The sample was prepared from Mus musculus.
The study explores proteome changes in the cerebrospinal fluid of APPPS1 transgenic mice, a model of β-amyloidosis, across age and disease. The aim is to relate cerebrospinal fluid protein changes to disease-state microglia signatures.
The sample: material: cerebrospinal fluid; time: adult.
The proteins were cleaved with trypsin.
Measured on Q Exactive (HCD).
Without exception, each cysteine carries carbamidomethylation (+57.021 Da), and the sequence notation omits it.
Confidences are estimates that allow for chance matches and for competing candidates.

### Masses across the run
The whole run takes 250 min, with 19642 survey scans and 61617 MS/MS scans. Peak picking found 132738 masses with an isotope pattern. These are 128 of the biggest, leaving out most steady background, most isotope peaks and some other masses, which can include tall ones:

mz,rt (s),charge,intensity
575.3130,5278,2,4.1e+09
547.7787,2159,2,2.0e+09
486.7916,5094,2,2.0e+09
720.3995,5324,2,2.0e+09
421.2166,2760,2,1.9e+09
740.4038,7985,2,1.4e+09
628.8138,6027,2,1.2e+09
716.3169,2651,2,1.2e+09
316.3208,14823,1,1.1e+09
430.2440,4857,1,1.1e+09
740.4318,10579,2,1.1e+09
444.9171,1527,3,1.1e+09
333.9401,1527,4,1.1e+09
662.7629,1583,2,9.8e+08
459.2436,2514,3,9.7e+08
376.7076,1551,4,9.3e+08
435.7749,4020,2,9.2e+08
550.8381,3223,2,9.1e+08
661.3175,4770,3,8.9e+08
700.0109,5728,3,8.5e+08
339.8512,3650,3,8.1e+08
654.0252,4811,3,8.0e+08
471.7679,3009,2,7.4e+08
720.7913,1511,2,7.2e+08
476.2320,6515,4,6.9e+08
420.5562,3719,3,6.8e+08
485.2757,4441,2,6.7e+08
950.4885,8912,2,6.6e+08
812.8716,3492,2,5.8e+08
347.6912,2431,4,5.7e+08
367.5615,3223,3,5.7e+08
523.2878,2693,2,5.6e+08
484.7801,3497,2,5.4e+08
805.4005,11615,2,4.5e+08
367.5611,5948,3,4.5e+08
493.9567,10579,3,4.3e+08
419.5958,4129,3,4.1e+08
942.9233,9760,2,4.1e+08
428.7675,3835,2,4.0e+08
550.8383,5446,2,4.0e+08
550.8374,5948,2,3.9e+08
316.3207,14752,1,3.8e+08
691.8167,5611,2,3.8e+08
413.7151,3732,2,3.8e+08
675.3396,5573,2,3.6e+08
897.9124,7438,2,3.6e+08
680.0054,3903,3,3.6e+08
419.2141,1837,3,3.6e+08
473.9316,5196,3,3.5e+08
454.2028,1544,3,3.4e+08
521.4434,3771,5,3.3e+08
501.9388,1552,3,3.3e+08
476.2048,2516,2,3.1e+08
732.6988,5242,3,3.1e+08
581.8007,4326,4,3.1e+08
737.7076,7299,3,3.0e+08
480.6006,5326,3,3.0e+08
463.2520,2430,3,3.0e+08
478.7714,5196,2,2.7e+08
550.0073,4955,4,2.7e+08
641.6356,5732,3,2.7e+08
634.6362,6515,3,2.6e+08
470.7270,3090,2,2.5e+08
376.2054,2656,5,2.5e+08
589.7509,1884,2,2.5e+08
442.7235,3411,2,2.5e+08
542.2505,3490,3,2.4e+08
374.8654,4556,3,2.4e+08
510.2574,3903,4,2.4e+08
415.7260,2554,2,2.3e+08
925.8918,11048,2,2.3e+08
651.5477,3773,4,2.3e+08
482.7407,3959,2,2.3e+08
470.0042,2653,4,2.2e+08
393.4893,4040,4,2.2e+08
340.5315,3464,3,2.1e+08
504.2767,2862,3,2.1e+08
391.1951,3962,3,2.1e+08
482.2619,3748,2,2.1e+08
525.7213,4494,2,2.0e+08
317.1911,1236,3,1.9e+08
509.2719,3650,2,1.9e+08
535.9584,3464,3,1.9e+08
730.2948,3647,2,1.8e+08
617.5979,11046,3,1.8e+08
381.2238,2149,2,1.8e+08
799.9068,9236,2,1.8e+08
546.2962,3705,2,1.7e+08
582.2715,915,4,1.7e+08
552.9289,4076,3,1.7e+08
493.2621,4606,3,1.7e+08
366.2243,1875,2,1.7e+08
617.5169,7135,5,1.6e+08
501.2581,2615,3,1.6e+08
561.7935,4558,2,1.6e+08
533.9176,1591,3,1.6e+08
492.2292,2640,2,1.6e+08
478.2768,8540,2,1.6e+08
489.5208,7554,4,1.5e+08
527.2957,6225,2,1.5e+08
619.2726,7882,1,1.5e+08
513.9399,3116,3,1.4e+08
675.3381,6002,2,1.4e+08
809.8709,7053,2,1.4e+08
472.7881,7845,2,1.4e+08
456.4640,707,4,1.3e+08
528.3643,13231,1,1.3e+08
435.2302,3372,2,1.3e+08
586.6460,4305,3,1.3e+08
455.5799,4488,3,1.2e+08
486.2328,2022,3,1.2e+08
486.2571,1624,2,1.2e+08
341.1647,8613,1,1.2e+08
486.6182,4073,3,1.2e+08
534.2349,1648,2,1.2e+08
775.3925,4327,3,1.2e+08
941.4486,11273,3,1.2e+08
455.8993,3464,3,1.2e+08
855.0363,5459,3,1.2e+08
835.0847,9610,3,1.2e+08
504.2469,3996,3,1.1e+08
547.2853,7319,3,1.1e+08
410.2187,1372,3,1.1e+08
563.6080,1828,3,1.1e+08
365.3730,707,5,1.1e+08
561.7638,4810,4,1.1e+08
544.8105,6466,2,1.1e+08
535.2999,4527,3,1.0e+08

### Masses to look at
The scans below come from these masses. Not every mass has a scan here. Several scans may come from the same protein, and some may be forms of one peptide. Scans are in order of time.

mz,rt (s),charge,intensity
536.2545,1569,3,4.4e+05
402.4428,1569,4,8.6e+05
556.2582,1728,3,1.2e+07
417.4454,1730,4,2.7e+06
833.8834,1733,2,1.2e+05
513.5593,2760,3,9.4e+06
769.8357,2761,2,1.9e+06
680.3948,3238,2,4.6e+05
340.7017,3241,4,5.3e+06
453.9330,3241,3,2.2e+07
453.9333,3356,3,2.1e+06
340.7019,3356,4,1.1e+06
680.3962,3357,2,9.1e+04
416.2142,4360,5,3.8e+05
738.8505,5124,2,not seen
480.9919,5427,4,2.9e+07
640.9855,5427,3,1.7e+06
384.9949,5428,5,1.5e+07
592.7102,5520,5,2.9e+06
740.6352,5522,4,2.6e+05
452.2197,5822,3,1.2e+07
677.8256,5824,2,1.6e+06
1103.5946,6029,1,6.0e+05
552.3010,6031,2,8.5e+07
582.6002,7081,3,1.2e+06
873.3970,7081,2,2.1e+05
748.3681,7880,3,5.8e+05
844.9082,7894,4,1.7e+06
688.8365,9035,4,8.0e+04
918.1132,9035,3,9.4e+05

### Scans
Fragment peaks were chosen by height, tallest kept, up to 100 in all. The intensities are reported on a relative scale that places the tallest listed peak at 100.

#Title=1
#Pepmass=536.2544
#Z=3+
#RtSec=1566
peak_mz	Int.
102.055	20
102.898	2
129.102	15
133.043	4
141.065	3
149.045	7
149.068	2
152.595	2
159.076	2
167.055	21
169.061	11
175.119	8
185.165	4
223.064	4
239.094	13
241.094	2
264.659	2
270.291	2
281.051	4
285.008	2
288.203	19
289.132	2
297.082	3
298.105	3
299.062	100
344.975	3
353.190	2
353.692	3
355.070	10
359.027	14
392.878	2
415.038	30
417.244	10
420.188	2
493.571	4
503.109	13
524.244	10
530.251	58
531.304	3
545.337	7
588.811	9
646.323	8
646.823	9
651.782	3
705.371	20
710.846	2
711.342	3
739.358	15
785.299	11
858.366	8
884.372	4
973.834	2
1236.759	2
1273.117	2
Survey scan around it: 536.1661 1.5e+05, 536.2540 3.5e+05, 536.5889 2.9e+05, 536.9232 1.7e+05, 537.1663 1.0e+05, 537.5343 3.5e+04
Peak labels:
175.119,y1 +R
288.203,y2 +I
417.244,y3 +E
545.337,y4 +K
705.371,y5 +C
353.190,y5^2
531.304,y8^2 +RTV
588.811,y9^2 +D
646.323,y10^2 +D
710.846,y11^2 +E
739.358,y12^2 +G
264.659,y4-NH3^2
169.061,b2-H2O
298.105,b3-H2O
785.299,b7-H2O
884.372,b8-H2O
102.055,a1
159.076,a2
530.251,prec-H2O^3
289.132,internal CK
133.043,immonium C(cam)
646.823,y10^2 13C
711.342,y11^2 13C
First choice: EGEDDRTVCKEIR
How sure: 99%
Also possible: none in contention
Protein: Clusterin (Clu, Q06890)

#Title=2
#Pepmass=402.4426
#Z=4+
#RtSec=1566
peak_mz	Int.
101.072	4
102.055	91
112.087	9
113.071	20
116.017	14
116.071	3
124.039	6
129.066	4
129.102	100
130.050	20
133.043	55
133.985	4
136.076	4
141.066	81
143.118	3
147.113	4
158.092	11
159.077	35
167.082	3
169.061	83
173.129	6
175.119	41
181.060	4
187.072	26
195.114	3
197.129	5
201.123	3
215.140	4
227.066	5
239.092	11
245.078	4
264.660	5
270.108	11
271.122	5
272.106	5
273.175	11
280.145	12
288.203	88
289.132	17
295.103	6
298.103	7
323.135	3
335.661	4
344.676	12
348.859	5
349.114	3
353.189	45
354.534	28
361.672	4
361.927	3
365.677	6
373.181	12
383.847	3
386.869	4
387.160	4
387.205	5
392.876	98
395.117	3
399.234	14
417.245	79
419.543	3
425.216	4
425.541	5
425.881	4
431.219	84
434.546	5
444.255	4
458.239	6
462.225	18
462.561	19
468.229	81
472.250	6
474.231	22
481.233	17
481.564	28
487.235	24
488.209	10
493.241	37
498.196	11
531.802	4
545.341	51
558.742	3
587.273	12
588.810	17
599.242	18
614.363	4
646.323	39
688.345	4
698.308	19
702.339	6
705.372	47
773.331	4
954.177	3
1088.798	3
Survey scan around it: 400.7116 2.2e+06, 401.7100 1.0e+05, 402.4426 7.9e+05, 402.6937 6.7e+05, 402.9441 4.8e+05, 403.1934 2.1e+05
Same neutral mass as scan 1, at another charge and at about the same time. Shared peaks include scan 1's y1, y2, y3, y4, y5, y5^2, y9^2 and y10^2.
Peak labels:
175.119,y1 +R
288.203,y2 +I
417.245,y3 +E
545.341,y4 +K
273.175,y4^2
705.372,y5 +C
353.189,y5^2
354.534,y8^3 +RTV
588.810,y9^2 +D
392.876,y9^3
646.323,y10^2 +D
431.219,y10^3
474.231,y11^3 +E
493.241,y12^3 +G
187.072,b2 +EG
158.092,y1-NH3
399.234,y3-H2O
264.660,y4-NH3^2
688.345,y5-NH3
344.676,y5-NH3^2
169.061,b2-H2O
298.103,b3-H2O
102.055,a1
159.077,a2
173.129,internal TV-CO
201.123,internal TV
227.066,internal ED-H2O
245.078,internal ED
289.132,internal CK
373.181,internal DRT
387.160,internal DDR
472.250,internal DRTV
488.209,internal DDRT
112.087,immonium R-NH3
133.043,immonium C(cam)
First choice: EGEDDRTVCKEIR
How sure: 99%
Also possible: none in contention
Protein: Clusterin (Clu, Q06890)

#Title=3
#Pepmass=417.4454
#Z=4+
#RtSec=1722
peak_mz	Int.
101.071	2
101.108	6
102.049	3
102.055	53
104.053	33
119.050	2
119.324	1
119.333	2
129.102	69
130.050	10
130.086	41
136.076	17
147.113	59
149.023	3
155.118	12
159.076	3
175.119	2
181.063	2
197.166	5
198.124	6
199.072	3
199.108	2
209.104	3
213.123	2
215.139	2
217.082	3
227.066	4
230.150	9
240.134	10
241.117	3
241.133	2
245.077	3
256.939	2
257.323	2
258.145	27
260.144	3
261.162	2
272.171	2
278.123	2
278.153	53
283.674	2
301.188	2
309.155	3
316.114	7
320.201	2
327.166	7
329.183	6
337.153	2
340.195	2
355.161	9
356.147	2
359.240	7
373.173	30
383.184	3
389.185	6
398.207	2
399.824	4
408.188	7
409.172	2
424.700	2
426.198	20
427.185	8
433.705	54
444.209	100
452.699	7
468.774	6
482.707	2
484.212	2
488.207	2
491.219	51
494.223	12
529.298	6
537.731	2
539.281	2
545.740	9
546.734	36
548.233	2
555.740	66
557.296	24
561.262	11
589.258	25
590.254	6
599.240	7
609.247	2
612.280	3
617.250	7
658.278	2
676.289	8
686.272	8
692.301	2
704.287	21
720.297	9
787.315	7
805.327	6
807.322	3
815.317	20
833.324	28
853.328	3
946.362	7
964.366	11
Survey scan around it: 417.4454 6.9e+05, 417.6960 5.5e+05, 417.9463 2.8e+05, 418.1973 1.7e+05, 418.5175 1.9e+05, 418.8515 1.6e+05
Peak labels:
147.113,y1 +K
278.153,y2 +M
494.223,y4 +SE
383.184,y6^2 +RD
433.705,y7^2 +T
491.219,y8^2 +D
555.740,y9^2 +E
612.280,y10^2 +L
258.145,b2 +KE
373.173,b3 +D
444.209,b4 +A
557.296,b5 +L
129.102,y1-H2O
130.086,y1-NH3
260.144,y2-H2O
389.185,y3-H2O
424.700,y7-H2O^2
482.707,y8-NH3^2
546.734,y9-H2O^2
240.134,b2-H2O
241.117,b2-NH3
355.161,b3-H2O
356.147,b3-NH3
426.198,b4-H2O
427.185,b4-NH3
539.281,b5-H2O
101.108,a1
230.150,a2
529.298,a5
199.072,internal DT-H2O
217.082,internal DT
227.066,internal ED-H2O
245.077,internal ED
316.114,internal EDA
488.207,internal DTRD
102.055,immonium E
104.053,immonium M
First choice: KEDALEDTRDSEMK
How sure: 99%
Also possible: none in contention
Protein: Clusterin (Clu, Q06890)

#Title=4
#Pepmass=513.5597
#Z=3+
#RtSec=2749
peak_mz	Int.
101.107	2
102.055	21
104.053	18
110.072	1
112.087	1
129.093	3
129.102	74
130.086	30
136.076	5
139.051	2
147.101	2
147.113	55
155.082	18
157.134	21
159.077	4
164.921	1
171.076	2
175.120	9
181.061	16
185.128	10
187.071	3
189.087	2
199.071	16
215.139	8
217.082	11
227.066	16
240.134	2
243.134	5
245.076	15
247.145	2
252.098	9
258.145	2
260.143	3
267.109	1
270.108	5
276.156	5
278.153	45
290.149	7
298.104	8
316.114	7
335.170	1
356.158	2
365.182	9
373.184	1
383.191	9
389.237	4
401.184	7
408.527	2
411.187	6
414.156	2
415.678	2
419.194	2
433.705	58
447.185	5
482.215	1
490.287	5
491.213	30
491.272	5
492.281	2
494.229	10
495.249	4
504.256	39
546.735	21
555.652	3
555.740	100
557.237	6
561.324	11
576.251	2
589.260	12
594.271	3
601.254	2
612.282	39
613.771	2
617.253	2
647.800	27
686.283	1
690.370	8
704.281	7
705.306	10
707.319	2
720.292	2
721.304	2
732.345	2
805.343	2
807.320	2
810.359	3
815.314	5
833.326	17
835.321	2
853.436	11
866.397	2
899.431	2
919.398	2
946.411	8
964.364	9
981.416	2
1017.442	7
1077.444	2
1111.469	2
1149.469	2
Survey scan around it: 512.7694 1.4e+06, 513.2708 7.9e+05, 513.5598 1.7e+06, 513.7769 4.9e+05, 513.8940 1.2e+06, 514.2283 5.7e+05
Compared with scan 3, this peptide measures about 128.10 Da lighter. Shared peaks include scan 3's y1, y2, y4, y7^2, y8^2, y9^2 and y10^2. Shifted by that mass: that scan's b3 to 245.076 (b2 here), b4 to 316.114 (b3 here).
Peak labels:
147.113,y1 +K
278.153,y2 +M
494.229,y4 +SE
866.397,y7 +TRD
433.705,y7^2
491.213,y8^2 +D
555.740,y9^2 +E
612.282,y10^2 +L
408.527,y10^3
647.800,y11^2 +A
245.076,b2 +ED
316.114,b3 +A
129.102,y1-H2O
130.086,y1-NH3
260.143,y2-H2O
482.215,y8-H2O^2
546.735,y9-H2O^2
227.066,b2-H2O
298.104,b3-H2O
411.187,b4-H2O
102.055,a1
217.082,a2
157.134,internal AL-CO
159.077,internal DA-CO
185.128,internal AL
187.071,internal DA
215.139,internal LE-CO
243.134,internal LE
373.184,internal DTR
101.107,immonium K
104.053,immonium M
112.087,immonium R-NH3
First choice: EDALEDTRDSEMK
How sure: 99%
Also possible: none in contention
Protein: Clusterin (Clu, Q06890)

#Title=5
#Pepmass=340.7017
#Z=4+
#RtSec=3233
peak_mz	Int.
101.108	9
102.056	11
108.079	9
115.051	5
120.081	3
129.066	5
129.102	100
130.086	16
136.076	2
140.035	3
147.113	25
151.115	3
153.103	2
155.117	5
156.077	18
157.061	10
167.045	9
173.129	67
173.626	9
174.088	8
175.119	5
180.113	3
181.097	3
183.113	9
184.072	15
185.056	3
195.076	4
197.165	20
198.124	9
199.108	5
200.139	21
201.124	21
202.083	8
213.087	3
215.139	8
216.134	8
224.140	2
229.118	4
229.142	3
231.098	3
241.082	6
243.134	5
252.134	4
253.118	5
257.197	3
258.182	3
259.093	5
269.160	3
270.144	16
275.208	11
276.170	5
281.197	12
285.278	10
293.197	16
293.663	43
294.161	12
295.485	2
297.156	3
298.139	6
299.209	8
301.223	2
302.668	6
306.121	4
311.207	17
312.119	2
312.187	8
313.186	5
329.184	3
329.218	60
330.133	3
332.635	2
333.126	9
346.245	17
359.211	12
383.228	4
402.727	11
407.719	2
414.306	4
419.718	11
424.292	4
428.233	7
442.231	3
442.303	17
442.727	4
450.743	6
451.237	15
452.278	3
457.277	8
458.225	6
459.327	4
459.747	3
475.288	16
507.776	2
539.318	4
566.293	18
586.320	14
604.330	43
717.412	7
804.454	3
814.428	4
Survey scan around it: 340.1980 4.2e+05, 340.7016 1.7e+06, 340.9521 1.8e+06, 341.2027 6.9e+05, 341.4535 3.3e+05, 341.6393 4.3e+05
Peak labels:
147.113,y1 +K
275.208,y2 +K
346.245,y3 +A
173.626,y3^2
475.288,y4 +E
604.330,y5 +E
302.668,y5^2
717.412,y6 +L
359.211,y6^2
804.454,y7 +S
402.727,y7^2
459.747,y8^2 +N
216.134,b2 +KS
329.218,b3 +L
442.303,b4 +L
507.776,b9^2
129.102,y1-H2O
130.086,y1-NH3
257.197,y2-H2O
258.182,y2-NH3
457.277,y4-H2O
229.142,y4-H2O^2
586.320,y5-H2O
293.663,y5-H2O^2
450.743,y8-H2O^2
451.237,y8-NH3^2
198.124,b2-H2O
199.108,b2-NH3
311.207,b3-H2O
424.292,b4-H2O
539.318,b5-NH3
313.186,b6-H2O^2
101.108,a1
301.223,a3
414.306,a4
173.129,internal SL-CO
174.088,internal NS-CO
183.113,internal SL-H2O
184.072,internal NS-H2O
200.139,internal AK
201.124,internal SL
202.083,internal NS
215.139,internal LE-CO
231.098,internal EE-CO
241.082,internal EE-H2O
243.134,internal LE
259.093,internal EE
329.184,internal EAK
458.225,internal EEAK
102.056,immonium E
First choice: KSLLNSLEEAKK
How sure: 99%
Also possible: none in contention
Protein: Clusterin (Clu, Q06890)

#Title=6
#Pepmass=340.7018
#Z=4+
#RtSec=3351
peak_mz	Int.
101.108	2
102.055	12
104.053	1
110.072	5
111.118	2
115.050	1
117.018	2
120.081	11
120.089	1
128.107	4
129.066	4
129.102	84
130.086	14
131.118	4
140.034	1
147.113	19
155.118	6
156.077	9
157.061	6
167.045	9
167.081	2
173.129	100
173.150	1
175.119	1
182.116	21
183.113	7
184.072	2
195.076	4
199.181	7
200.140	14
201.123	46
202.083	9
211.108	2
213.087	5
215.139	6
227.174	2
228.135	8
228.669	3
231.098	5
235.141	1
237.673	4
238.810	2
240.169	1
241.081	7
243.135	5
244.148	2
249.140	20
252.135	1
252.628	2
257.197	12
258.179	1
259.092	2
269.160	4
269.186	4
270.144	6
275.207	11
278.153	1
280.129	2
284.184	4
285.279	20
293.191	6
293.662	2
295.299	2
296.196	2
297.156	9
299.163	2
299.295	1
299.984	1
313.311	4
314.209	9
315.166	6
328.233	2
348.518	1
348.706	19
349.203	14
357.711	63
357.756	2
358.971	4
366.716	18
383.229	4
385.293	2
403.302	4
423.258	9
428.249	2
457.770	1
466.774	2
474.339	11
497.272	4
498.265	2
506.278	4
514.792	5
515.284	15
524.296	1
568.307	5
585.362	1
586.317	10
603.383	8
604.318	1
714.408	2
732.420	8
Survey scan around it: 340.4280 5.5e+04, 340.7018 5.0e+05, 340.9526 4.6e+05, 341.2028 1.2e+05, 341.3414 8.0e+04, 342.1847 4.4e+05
Peak labels:
147.113,y1 +K
275.207,y2 +K
403.302,y3 +K
474.339,y4 +A
237.673,y4^2
603.383,y5 +E
732.420,y6 +E
366.716,y6^2
423.258,y7^2 +L
466.774,y8^2 +S
201.123,b2 +SL
314.209,b3 +L
428.249,b4 +N
515.284,b5 +S
129.102,y1-H2O
130.086,y1-NH3
257.197,y2-H2O
258.179,y2-NH3
385.293,y3-H2O
293.191,y5-H2O^2
714.408,y6-H2O
357.711,y6-H2O^2
457.770,y8-H2O^2
514.792,y9-H2O^2
183.113,b2-H2O
296.196,b3-H2O
497.272,b5-H2O
173.129,a2
184.072,internal NS-H2O
199.181,internal LL-CO
200.140,internal AK
202.083,internal NS
215.139,internal LE-CO
227.174,internal LL
228.135,internal LN
231.098,internal EE-CO
241.081,internal EE-H2O
243.135,internal LE
259.092,internal EE
297.156,internal LNS-H2O
315.166,internal LNS
328.233,internal AKK
101.108,immonium K
102.055,immonium E
First choice: SLLNSLEEAKKK
How sure: 99%
Also possible: none in contention
Protein: Clusterin (Clu, Q06890)

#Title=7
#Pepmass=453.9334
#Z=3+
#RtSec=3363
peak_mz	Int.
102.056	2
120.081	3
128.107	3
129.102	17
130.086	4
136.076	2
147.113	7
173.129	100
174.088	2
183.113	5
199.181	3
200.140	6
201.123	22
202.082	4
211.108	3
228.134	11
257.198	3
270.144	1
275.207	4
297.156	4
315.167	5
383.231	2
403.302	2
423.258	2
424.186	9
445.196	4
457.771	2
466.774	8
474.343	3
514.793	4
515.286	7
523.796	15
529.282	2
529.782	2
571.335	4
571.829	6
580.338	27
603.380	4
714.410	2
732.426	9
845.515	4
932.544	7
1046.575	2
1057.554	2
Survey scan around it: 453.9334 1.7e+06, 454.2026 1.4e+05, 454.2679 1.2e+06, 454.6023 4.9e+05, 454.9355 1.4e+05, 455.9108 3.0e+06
The same neutral mass as scan 6, in a different charge state and at about the same time. The peaks in common include scan 6's y1, y2, y3, y4, y5, y6, y7^2 and y8^2.
Peak labels:
147.113,y1 +K
275.207,y2 +K
403.302,y3 +K
474.343,y4 +A
603.380,y5 +E
732.426,y6 +E
845.515,y7 +L
423.258,y7^2
932.544,y8 +S
466.774,y8^2
1046.575,y9 +N
523.796,y9^2
580.338,y10^2 +L
201.123,b2 +SL
515.286,b5 +LNS
129.102,y1-H2O
130.086,y1-NH3
257.198,y2-H2O
714.410,y6-H2O
457.771,y8-H2O^2
514.793,y9-H2O^2
571.335,y10-H2O^2
571.829,y10-NH3^2
183.113,b2-H2O
173.129,a2
174.088,internal NS-CO
200.140,internal AK
202.082,internal NS
228.134,internal LN
297.156,internal LNS-H2O
315.167,internal LNS
102.056,immonium E
First choice: SLLNSLEEAKKK
How sure: 99%
Also possible: none in contention
Protein: Clusterin (Clu, Q06890)

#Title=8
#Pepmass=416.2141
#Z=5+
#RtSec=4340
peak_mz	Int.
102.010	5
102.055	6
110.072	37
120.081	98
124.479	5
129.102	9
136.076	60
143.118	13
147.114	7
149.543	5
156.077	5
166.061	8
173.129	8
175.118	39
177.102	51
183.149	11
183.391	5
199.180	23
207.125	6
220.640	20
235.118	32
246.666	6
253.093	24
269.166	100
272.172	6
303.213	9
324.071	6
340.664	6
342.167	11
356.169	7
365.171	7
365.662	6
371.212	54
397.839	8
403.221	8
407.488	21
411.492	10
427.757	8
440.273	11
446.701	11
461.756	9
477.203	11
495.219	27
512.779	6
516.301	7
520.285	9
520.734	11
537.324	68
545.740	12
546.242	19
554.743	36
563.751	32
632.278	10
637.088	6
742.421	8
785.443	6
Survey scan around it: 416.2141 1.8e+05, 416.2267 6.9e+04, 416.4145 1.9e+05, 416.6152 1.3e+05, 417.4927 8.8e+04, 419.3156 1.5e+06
Peak labels:
175.118,y1 +R
303.213,y2 +K
440.273,y3 +H
220.640,y3^2
537.324,y4 +P
269.166,y4^2
371.212,y6^2 +GF
427.757,y7^2 +I
495.219,b4
365.171,b6^2 +PH
446.701,b7^2 +Y
563.751,b9^2 +FS
554.743,b9-H2O^2
102.055,a1
207.125,internal PH-CO
235.118,internal PH
253.093,internal HD
632.278,internal PHYFS
110.072,immonium H
120.081,immonium F
136.076,immonium Y
First choice: ELHDPHYFSPIGFPHKR
How sure: 99%
Also possible: none in contention
Protein: Clusterin (Clu, Q06890)

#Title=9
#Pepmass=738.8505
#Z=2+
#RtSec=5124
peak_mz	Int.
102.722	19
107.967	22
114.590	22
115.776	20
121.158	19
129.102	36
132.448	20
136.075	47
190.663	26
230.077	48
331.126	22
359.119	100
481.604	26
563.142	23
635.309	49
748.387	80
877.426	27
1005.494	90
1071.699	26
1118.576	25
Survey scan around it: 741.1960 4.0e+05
Peak labels:
635.309,y6
748.387,y7 +L
1005.494,y9 +QE
1118.576,y10 +L
230.077,b2 +DN
359.119,b3 +E
331.126,a3
First choice: DNELQELSTQGSR
How sure: 99%
Also possible: none in contention
Protein: Clusterin (Clu, Q06890)

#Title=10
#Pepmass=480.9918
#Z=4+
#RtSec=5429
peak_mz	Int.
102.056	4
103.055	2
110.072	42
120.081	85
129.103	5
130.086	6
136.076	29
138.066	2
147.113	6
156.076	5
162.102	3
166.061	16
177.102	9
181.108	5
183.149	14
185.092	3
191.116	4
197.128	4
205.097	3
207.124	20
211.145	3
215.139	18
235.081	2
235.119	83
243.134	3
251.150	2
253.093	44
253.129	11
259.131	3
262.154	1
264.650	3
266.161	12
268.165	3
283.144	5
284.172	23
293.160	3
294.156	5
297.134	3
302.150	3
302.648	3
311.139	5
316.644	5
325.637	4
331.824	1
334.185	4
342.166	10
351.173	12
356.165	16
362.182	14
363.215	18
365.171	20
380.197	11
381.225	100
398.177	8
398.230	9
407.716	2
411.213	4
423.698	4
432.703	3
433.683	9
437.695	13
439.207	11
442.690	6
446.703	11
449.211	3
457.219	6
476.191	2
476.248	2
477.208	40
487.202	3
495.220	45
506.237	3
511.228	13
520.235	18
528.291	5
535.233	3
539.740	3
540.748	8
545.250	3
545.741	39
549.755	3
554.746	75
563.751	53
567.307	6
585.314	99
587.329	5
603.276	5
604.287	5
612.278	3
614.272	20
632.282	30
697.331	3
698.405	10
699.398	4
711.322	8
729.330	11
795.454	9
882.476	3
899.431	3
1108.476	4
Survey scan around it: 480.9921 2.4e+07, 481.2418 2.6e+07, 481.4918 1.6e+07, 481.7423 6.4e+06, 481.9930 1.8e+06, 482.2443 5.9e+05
Compared with scan 8, this peptide measures about 156.10 Da lighter. The peaks in common include that scan's b4, b6^2, b7^2 and b9^2. Moved by the same mass, divided by the ion's charge: that scan's y2 to 147.113 (y1 here), y3 to 284.172 (y2 here), y4 to 381.225 (y3 here), y4^2 to 191.116 (y3^2 here), y6^2 to 293.160 (y5^2 here).
Peak labels:
147.113,y1 +K
284.172,y2 +H
381.225,y3 +P
191.116,y3^2
528.291,y4 +F
264.650,y4^2
585.314,y5 +G
293.160,y5^2
698.405,y6 +I
795.454,y7 +P
398.230,y7^2
882.476,y8 +S
476.248,y12^3
243.134,b2 +EL
380.197,b3 +H
495.220,b4 +D
729.330,b6 +PH
365.171,b6^2
446.703,b7^2 +Y
520.235,b8^2 +F
563.751,b9^2 +S
612.278,b10^2 +P
697.331,b12^2 +IG
129.103,y1-H2O
130.086,y1-NH3
266.161,y2-H2O
363.215,y3-H2O
362.182,b3-H2O
477.208,b4-H2O
711.322,b6-H2O
356.165,b6-H2O^2
437.695,b7-H2O^2
511.228,b8-H2O^2
1108.476,b9-H2O
554.746,b9-H2O^2
603.276,b10-H2O^2
102.056,a1
215.139,a2
177.102,internal GF-CO
183.149,internal PI-CO
185.092,internal SP
205.097,internal GF
207.124,internal PH-CO
211.145,internal PI
235.119,internal PH
251.150,internal LH
253.093,internal HD
268.165,internal PIG
283.144,internal YF-CO
302.150,internal GFP
311.139,internal YF
439.207,internal GFPH
487.202,internal HDPH
535.233,internal HYFS
545.250,internal PHYF
632.282,internal PHYFS
110.072,immonium H
120.081,immonium F
136.076,immonium Y
First choice: ELHDPHYFSPIGFPHK
How sure: 99%
Also possible: none in contention
Protein: Clusterin (Clu, Q06890)

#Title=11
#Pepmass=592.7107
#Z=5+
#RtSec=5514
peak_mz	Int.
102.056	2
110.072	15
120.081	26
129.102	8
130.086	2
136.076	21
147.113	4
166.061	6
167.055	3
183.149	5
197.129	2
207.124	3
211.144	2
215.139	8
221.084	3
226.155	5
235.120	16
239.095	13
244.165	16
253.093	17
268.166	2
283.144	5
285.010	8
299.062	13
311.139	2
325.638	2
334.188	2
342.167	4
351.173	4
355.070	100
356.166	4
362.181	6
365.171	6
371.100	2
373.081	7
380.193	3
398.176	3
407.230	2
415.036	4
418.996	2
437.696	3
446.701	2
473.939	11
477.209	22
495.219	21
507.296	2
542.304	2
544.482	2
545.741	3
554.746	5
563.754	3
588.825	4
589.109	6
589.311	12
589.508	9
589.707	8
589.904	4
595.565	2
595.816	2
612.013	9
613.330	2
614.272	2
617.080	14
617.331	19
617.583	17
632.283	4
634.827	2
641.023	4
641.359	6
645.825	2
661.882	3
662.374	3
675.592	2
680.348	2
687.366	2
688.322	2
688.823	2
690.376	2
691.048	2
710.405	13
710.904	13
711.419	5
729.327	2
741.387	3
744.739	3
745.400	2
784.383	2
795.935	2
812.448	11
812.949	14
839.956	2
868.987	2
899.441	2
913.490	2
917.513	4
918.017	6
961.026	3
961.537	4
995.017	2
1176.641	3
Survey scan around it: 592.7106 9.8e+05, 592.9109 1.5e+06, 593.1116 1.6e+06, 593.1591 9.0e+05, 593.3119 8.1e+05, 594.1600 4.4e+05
Relative to scan 8, the neutral mass is about 882.48 Da heavier. Shared peaks include that scan's b4, b6^2, b7^2 and b9^2. Moved by the same mass, divided by the ion's charge: that scan's y3^2 to 661.882 (y10^2 here), y4^2 to 710.405 (y11^2 here), y6^2 to 812.448 (y13^2 here), y7^2 to 868.987 (y14^2 here).
Peak labels:
147.113,y1 +K
244.165,y2 +P
407.230,y3 +Y
334.188,y5^2 +FL
661.882,y10^2
710.405,y11^2 +P
473.939,y11^3
812.448,y13^2 +GF
868.987,y14^2 +I
917.513,y15^2 +P
612.013,y15^3
961.026,y16^2 +S
641.023,y16^3
380.193,b3 +ELH
495.219,b4 +D
729.327,b6 +PH
365.171,b6^2
446.701,b7^2 +Y
563.754,b9^2 +FS
129.102,y1-H2O
130.086,y1-NH3
226.155,y2-H2O
362.181,b3-H2O
477.209,b4-H2O
356.166,b6-H2O^2
437.696,b7-H2O^2
554.746,b9-H2O^2
688.322,b12-H2O^2
102.056,a1
215.139,a2
589.109,prec-H2O^5
589.311,prec-NH3^5
268.166,internal PIG
632.283,internal PHYFS
110.072,immonium H
120.081,immonium F
136.076,immonium Y
589.508,prec-NH3^5 13C
589.707,prec-NH3^5 13C2
589.904,prec-NH3^5 13C3
641.359,y16^3 13C
688.823,b12-H2O^2 13C
710.904,y11^2 13C
812.949,y13^2 13C
918.017,y15^2 13C
First choice: ELHDPHYFSPIGFPHKRPHFLYPK
How sure: 99%
Also possible: none in contention
Protein: Clusterin (Clu, Q06890)

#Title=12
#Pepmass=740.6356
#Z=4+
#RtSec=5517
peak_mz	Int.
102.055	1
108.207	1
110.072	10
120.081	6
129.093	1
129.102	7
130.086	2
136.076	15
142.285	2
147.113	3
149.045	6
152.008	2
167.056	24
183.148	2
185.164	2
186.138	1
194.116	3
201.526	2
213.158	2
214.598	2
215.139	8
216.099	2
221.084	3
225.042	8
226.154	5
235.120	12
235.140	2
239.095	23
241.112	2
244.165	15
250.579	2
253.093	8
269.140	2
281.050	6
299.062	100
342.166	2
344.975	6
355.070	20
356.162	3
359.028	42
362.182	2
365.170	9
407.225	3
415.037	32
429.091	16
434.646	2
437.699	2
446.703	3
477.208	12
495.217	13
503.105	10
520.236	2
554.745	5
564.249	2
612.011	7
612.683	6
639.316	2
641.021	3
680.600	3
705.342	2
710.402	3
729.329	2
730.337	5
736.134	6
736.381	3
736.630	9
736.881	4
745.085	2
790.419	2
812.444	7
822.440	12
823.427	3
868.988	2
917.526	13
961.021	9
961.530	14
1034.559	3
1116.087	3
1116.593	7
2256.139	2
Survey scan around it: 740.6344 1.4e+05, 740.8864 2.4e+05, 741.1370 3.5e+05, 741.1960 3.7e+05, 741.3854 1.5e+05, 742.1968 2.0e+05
Same neutral mass as scan 11, in a different charge state and at about the same time. The peaks in common include scan 11's y3, y11^2, y13^2, y14^2, y15^2, y15^3, y16^2 and y16^3.
Peak labels:
147.113,y1 +K
244.165,y2 +P
407.225,y3 +Y
710.402,y11^2
812.444,y13^2 +GF
868.988,y14^2 +I
917.526,y15^2 +P
612.011,y15^3
961.021,y16^2 +S
641.021,y16^3
1034.559,y17^2 +F
1116.087,y18^2 +Y
822.440,y20^3 +PH
495.217,b4
729.329,b6 +PH
365.170,b6^2
446.703,b7^2 +Y
520.236,b8^2 +F
129.102,y1-H2O
130.086,y1-NH3
226.154,y2-H2O
362.182,b3-H2O
477.208,b4-H2O
356.162,b6-H2O^2
437.699,b7-H2O^2
554.745,b9-H2O^2
102.055,a1
215.139,a2
736.134,prec-H2O^4
736.381,prec-NH3^4
110.072,immonium H
120.081,immonium F
136.076,immonium Y
736.630,prec-NH3^4 13C
736.881,prec-NH3^4 13C2
961.530,y16^2 13C
1116.593,y18^2 13C
First choice: ELHDPHYFSPIGFPHKRPHFLYPK
How sure: 90%
Also possible: none in contention
Protein: Clusterin (Clu, Q06890)

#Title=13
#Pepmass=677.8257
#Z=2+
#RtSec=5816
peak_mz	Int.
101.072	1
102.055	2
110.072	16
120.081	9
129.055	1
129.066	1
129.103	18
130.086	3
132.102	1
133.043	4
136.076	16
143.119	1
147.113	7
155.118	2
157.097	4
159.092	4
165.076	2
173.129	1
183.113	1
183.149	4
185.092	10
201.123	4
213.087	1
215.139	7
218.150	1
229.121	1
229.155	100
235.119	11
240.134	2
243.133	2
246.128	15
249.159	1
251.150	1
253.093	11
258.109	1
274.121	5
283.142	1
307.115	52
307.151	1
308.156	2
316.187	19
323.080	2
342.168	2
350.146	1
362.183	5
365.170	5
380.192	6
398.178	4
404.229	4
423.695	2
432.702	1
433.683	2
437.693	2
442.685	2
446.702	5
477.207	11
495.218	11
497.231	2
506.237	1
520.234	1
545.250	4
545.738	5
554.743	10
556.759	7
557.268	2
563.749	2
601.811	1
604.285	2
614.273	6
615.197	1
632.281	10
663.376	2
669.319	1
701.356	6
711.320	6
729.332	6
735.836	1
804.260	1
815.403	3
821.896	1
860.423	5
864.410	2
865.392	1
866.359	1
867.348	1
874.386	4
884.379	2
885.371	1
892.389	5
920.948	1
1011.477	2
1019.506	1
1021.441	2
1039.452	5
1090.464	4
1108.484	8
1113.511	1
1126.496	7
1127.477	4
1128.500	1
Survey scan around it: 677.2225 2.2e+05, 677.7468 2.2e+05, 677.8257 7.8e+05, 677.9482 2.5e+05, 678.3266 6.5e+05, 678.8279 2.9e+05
Compared with scan 10, this peptide measures about 566.30 Da lighter. Recurring here: scan 10's b2, b3, b4, b6, b6^2, b7^2, b8^2 and b9^2. Moved by the same mass: that scan's y6 to 132.102 (y1 here), y7 to 229.155 (y2 here).
Peak labels:
132.102,y1 +I
229.155,y2 +P
316.187,y3 +S
860.423,y7
556.759,y9^2 +HD
243.133,b2 +EL
380.192,b3 +H
495.218,b4 +D
729.332,b6 +PH
365.170,b6^2
892.389,b7 +Y
446.702,b7^2
1039.452,b8 +F
520.234,b8^2
1126.496,b9 +S
563.749,b9^2
362.183,b3-H2O
477.207,b4-H2O
711.320,b6-H2O
874.386,b7-H2O
437.693,b7-H2O^2
1021.441,b8-H2O
1108.484,b9-H2O
554.743,b9-H2O^2
102.055,a1
215.139,a2
669.319,prec-NH3^2
157.097,internal SP-CO
185.092,internal SP
213.087,internal DP
235.119,internal PH
251.150,internal LH
253.093,internal HD
350.146,internal HDP
545.250,internal PHYF
632.281,internal PHYFS
110.072,immonium H
120.081,immonium F
136.076,immonium Y
First choice: ELHDPHYFSPI
How sure: 99%
Also possible: none in contention
Protein: Clusterin (Clu, Q06890)

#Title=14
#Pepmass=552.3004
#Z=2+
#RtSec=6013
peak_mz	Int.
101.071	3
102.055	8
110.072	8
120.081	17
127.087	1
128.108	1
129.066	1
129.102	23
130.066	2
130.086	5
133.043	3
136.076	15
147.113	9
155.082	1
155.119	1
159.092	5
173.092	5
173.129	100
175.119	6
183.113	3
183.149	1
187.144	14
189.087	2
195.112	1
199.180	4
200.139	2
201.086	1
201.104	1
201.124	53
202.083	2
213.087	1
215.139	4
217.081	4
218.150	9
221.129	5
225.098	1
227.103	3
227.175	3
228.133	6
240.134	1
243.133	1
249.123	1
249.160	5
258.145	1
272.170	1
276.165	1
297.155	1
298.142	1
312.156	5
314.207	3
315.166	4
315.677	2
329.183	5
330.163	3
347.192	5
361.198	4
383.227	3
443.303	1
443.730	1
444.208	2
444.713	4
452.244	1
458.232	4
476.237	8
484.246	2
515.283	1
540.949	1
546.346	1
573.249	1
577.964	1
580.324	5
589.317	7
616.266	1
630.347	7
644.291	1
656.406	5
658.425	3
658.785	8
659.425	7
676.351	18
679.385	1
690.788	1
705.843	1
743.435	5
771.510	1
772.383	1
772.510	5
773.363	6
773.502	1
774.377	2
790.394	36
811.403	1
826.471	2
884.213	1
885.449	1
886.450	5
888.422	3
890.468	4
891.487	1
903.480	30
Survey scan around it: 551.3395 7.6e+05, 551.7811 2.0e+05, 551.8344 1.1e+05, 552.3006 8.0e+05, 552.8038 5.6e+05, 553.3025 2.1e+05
Compared with scan 6, this peptide measures about 256.19 Da lighter. The peaks in common include scan 6's b2, b3, b5 and y1. Moved by the same mass: scan 6's y4 to 218.150 (y2 here), y5 to 347.192 (y3 here), y6 to 476.237 (y4 here).
Peak labels:
147.113,y1 +K
218.150,y2 +A
347.192,y3 +E
476.237,y4 +E
589.317,y5 +L
676.351,y6 +S
790.394,y7 +N
903.480,y8 +L
452.244,y8^2
201.124,b2 +SL
314.207,b3 +L
515.283,b5 +NS
886.450,b8 +LEE
129.102,y1-H2O
130.086,y1-NH3
200.139,y2-H2O
329.183,y3-H2O
330.163,y3-NH3
772.383,y7-H2O
773.363,y7-NH3
443.730,y8-NH3^2
183.113,b2-H2O
173.129,a2
173.092,internal EA-CO
199.180,internal LL-CO
201.086,internal EA
202.083,internal NS
215.139,internal LE-CO
227.175,internal LL
228.133,internal LN
243.133,internal LE
297.155,internal LNS-H2O
315.166,internal LNS
444.208,internal NSLE
102.055,immonium E
First choice: SLLNSLEEAK
How sure: 99%
Also possible: none in contention
Protein: Clusterin (Clu, Q06890)

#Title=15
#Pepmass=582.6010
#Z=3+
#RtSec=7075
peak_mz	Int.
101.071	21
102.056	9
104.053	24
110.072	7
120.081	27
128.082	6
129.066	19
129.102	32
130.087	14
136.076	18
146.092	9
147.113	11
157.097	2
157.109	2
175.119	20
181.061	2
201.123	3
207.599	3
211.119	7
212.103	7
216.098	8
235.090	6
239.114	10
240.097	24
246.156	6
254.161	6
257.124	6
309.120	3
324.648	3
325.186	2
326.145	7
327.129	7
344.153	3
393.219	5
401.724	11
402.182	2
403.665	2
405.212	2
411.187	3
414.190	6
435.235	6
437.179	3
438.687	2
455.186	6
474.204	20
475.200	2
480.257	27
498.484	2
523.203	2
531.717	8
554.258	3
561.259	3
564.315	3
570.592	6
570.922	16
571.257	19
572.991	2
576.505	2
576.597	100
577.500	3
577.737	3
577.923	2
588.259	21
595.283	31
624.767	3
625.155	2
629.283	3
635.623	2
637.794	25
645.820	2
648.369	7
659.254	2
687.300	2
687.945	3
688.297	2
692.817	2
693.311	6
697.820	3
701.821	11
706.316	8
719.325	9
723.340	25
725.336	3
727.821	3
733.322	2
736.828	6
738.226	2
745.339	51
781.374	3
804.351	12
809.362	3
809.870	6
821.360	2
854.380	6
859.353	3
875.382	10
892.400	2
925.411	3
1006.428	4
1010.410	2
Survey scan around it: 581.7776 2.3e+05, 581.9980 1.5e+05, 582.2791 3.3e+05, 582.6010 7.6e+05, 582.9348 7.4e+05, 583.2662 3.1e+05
Peak labels:
175.119,y1 +R
246.156,y2 +A
393.219,y3 +F
480.257,y4 +S
595.283,y5 +D
723.340,y6 +Q
854.380,y7 +M
925.411,y8 +A
531.717,y9^2 +D[Cation:Na]
588.259,y10^2 +L
637.794,y11^2 +V
701.821,y12^2 +Q
745.339,y13^2 +S
809.362,y14^2 +Q
257.124,b2 +QQ
344.153,b3 +S
821.360,b7
892.400,b8 +A
157.109,y1-H2O
706.316,y6-NH3
523.203,y9-NH3^2
629.283,y11-NH3^2
692.817,y12-H2O^2
693.311,y12-NH3^2
736.828,y13-NH3^2
239.114,b2-H2O
240.097,b2-NH3
326.145,b3-H2O
327.129,b3-NH3
455.186,b4-NH3
554.258,b5-NH3
804.351,b7-NH3
875.382,b8-NH3
1006.428,b9-NH3
101.071,a1
576.597,prec-H2O^3
216.098,internal QS
104.053,immonium M
120.081,immonium F
First choice: QQSQVLDAMQDSFAR and a sodium ion in place of a proton (+21.982 Da), position not fixed by the fragments
How sure: 90%
Also possible: none in contention
Protein: Clusterin (Clu, Q06890)

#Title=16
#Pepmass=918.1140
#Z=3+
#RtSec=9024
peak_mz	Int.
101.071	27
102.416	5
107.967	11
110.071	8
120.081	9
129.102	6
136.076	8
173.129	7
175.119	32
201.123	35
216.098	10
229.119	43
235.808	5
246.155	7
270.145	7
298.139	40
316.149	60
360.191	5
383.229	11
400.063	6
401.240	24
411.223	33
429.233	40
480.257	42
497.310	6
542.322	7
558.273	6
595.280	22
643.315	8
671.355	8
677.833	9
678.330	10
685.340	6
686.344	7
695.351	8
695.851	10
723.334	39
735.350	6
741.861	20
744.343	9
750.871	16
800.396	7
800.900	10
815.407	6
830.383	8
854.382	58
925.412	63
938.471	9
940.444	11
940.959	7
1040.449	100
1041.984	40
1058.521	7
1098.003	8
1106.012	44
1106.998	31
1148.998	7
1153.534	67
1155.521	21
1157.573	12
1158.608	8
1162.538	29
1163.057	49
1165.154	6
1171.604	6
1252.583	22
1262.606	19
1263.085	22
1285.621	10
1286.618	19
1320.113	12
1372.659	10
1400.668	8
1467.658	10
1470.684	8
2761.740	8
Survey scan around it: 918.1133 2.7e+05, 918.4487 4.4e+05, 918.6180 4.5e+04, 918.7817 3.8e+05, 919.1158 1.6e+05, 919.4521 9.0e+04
Relative to scan 15, this peptide measures about 1006.54 Da heavier. Shared peaks include that scan's y1, y2, y4, y5, y6, y7 and y8.
Peak labels:
175.119,y1 +R
246.155,y2 +A
480.257,y4 +SF
595.280,y5 +D
298.139,y5^2
723.334,y6 +Q
854.382,y7 +M
925.412,y8 +A
1040.449,y9 +D
1153.534,y10 +L
1252.583,y11 +V
1467.658,y13 +SQ
940.444,y16^2 +RQQ
1106.012,y19^2 +ESD
1162.538,y20^2 +L
1262.606,y22^2 +SL
1320.113,y23^2 +D
229.119,b2 +ID
316.149,b3 +S
429.233,b4 +L
542.322,b5 +L
671.355,b6 +E
1157.573,b10
1285.621,b11 +Q
643.315,b11^2
1372.659,b12 +S
750.871,b13^2 +Q
800.396,b14^2 +V
411.223,b4-H2O
677.833,b12-H2O^2
678.330,b12-NH3^2
741.861,b13-H2O^2
940.959,b17-H2O^2
201.123,a2
401.240,a4
216.098,internal QS
101.071,immonium Q
120.081,immonium F
800.900,b14^2 13C
First choice: IDSLLESDRQQSQVLDAMQDSFAR
How sure: 99%
Also possible: none in contention
Protein: Clusterin (Clu, Q06890)

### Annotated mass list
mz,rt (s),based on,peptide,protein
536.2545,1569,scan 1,EGEDDRTVCKEIR,Clu
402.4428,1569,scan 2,EGEDDRTVCKEIR,Clu
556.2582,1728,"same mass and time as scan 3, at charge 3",KEDALEDTRDSEMK,Clu
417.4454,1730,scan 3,KEDALEDTRDSEMK,Clu
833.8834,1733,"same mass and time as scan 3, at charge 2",KEDALEDTRDSEMK,Clu
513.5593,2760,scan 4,EDALEDTRDSEMK,Clu
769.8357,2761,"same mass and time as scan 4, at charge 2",EDALEDTRDSEMK,Clu
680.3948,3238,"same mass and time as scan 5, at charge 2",KSLLNSLEEAKK,Clu
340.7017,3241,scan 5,KSLLNSLEEAKK,Clu
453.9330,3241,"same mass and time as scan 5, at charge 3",KSLLNSLEEAKK,Clu
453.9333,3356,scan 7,SLLNSLEEAKKK,Clu
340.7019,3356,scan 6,SLLNSLEEAKKK,Clu
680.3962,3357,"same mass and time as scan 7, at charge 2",SLLNSLEEAKKK,Clu
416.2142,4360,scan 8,ELHDPHYFSPIGFPHKR,Clu
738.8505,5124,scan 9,DNELQELSTQGSR,Clu
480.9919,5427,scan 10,ELHDPHYFSPIGFPHK,Clu
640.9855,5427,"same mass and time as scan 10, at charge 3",ELHDPHYFSPIGFPHK,Clu
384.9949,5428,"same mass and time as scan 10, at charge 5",ELHDPHYFSPIGFPHK,Clu
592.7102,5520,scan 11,ELHDPHYFSPIGFPHKRPHFLYPK,Clu
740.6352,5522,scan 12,ELHDPHYFSPIGFPHKRPHFLYPK,Clu
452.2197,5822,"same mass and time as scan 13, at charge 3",ELHDPHYFSPI,Clu
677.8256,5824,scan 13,ELHDPHYFSPI,Clu
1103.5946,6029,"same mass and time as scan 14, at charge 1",SLLNSLEEAK,Clu
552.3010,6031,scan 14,SLLNSLEEAK,Clu
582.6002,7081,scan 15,"QQSQVLDAMQDSFAR plus a sodium ion in place of a proton (+21.982 Da), site not determined",Clu
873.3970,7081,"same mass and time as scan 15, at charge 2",QQSQVLDAMQDSFAR + a sodium ion in place of a proton (+21.982 Da) (site open),Clu
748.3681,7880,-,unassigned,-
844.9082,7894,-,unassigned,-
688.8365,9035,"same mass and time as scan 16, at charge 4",IDSLLESDRQQSQVLDAMQDSFAR,Clu
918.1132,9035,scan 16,IDSLLESDRQQSQVLDAMQDSFAR,Clu

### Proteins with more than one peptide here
- Scans 1, 2, 3, 4, 5, 6, 7, 8, 9, 10, 11, 12, 13, 14, 15 and 16: 13 peptides of Clusterin (Clu, Q06890). These scans cover residues 27-39, 67-93, 158-181, 198-221 and 276-288 of its 448 residues.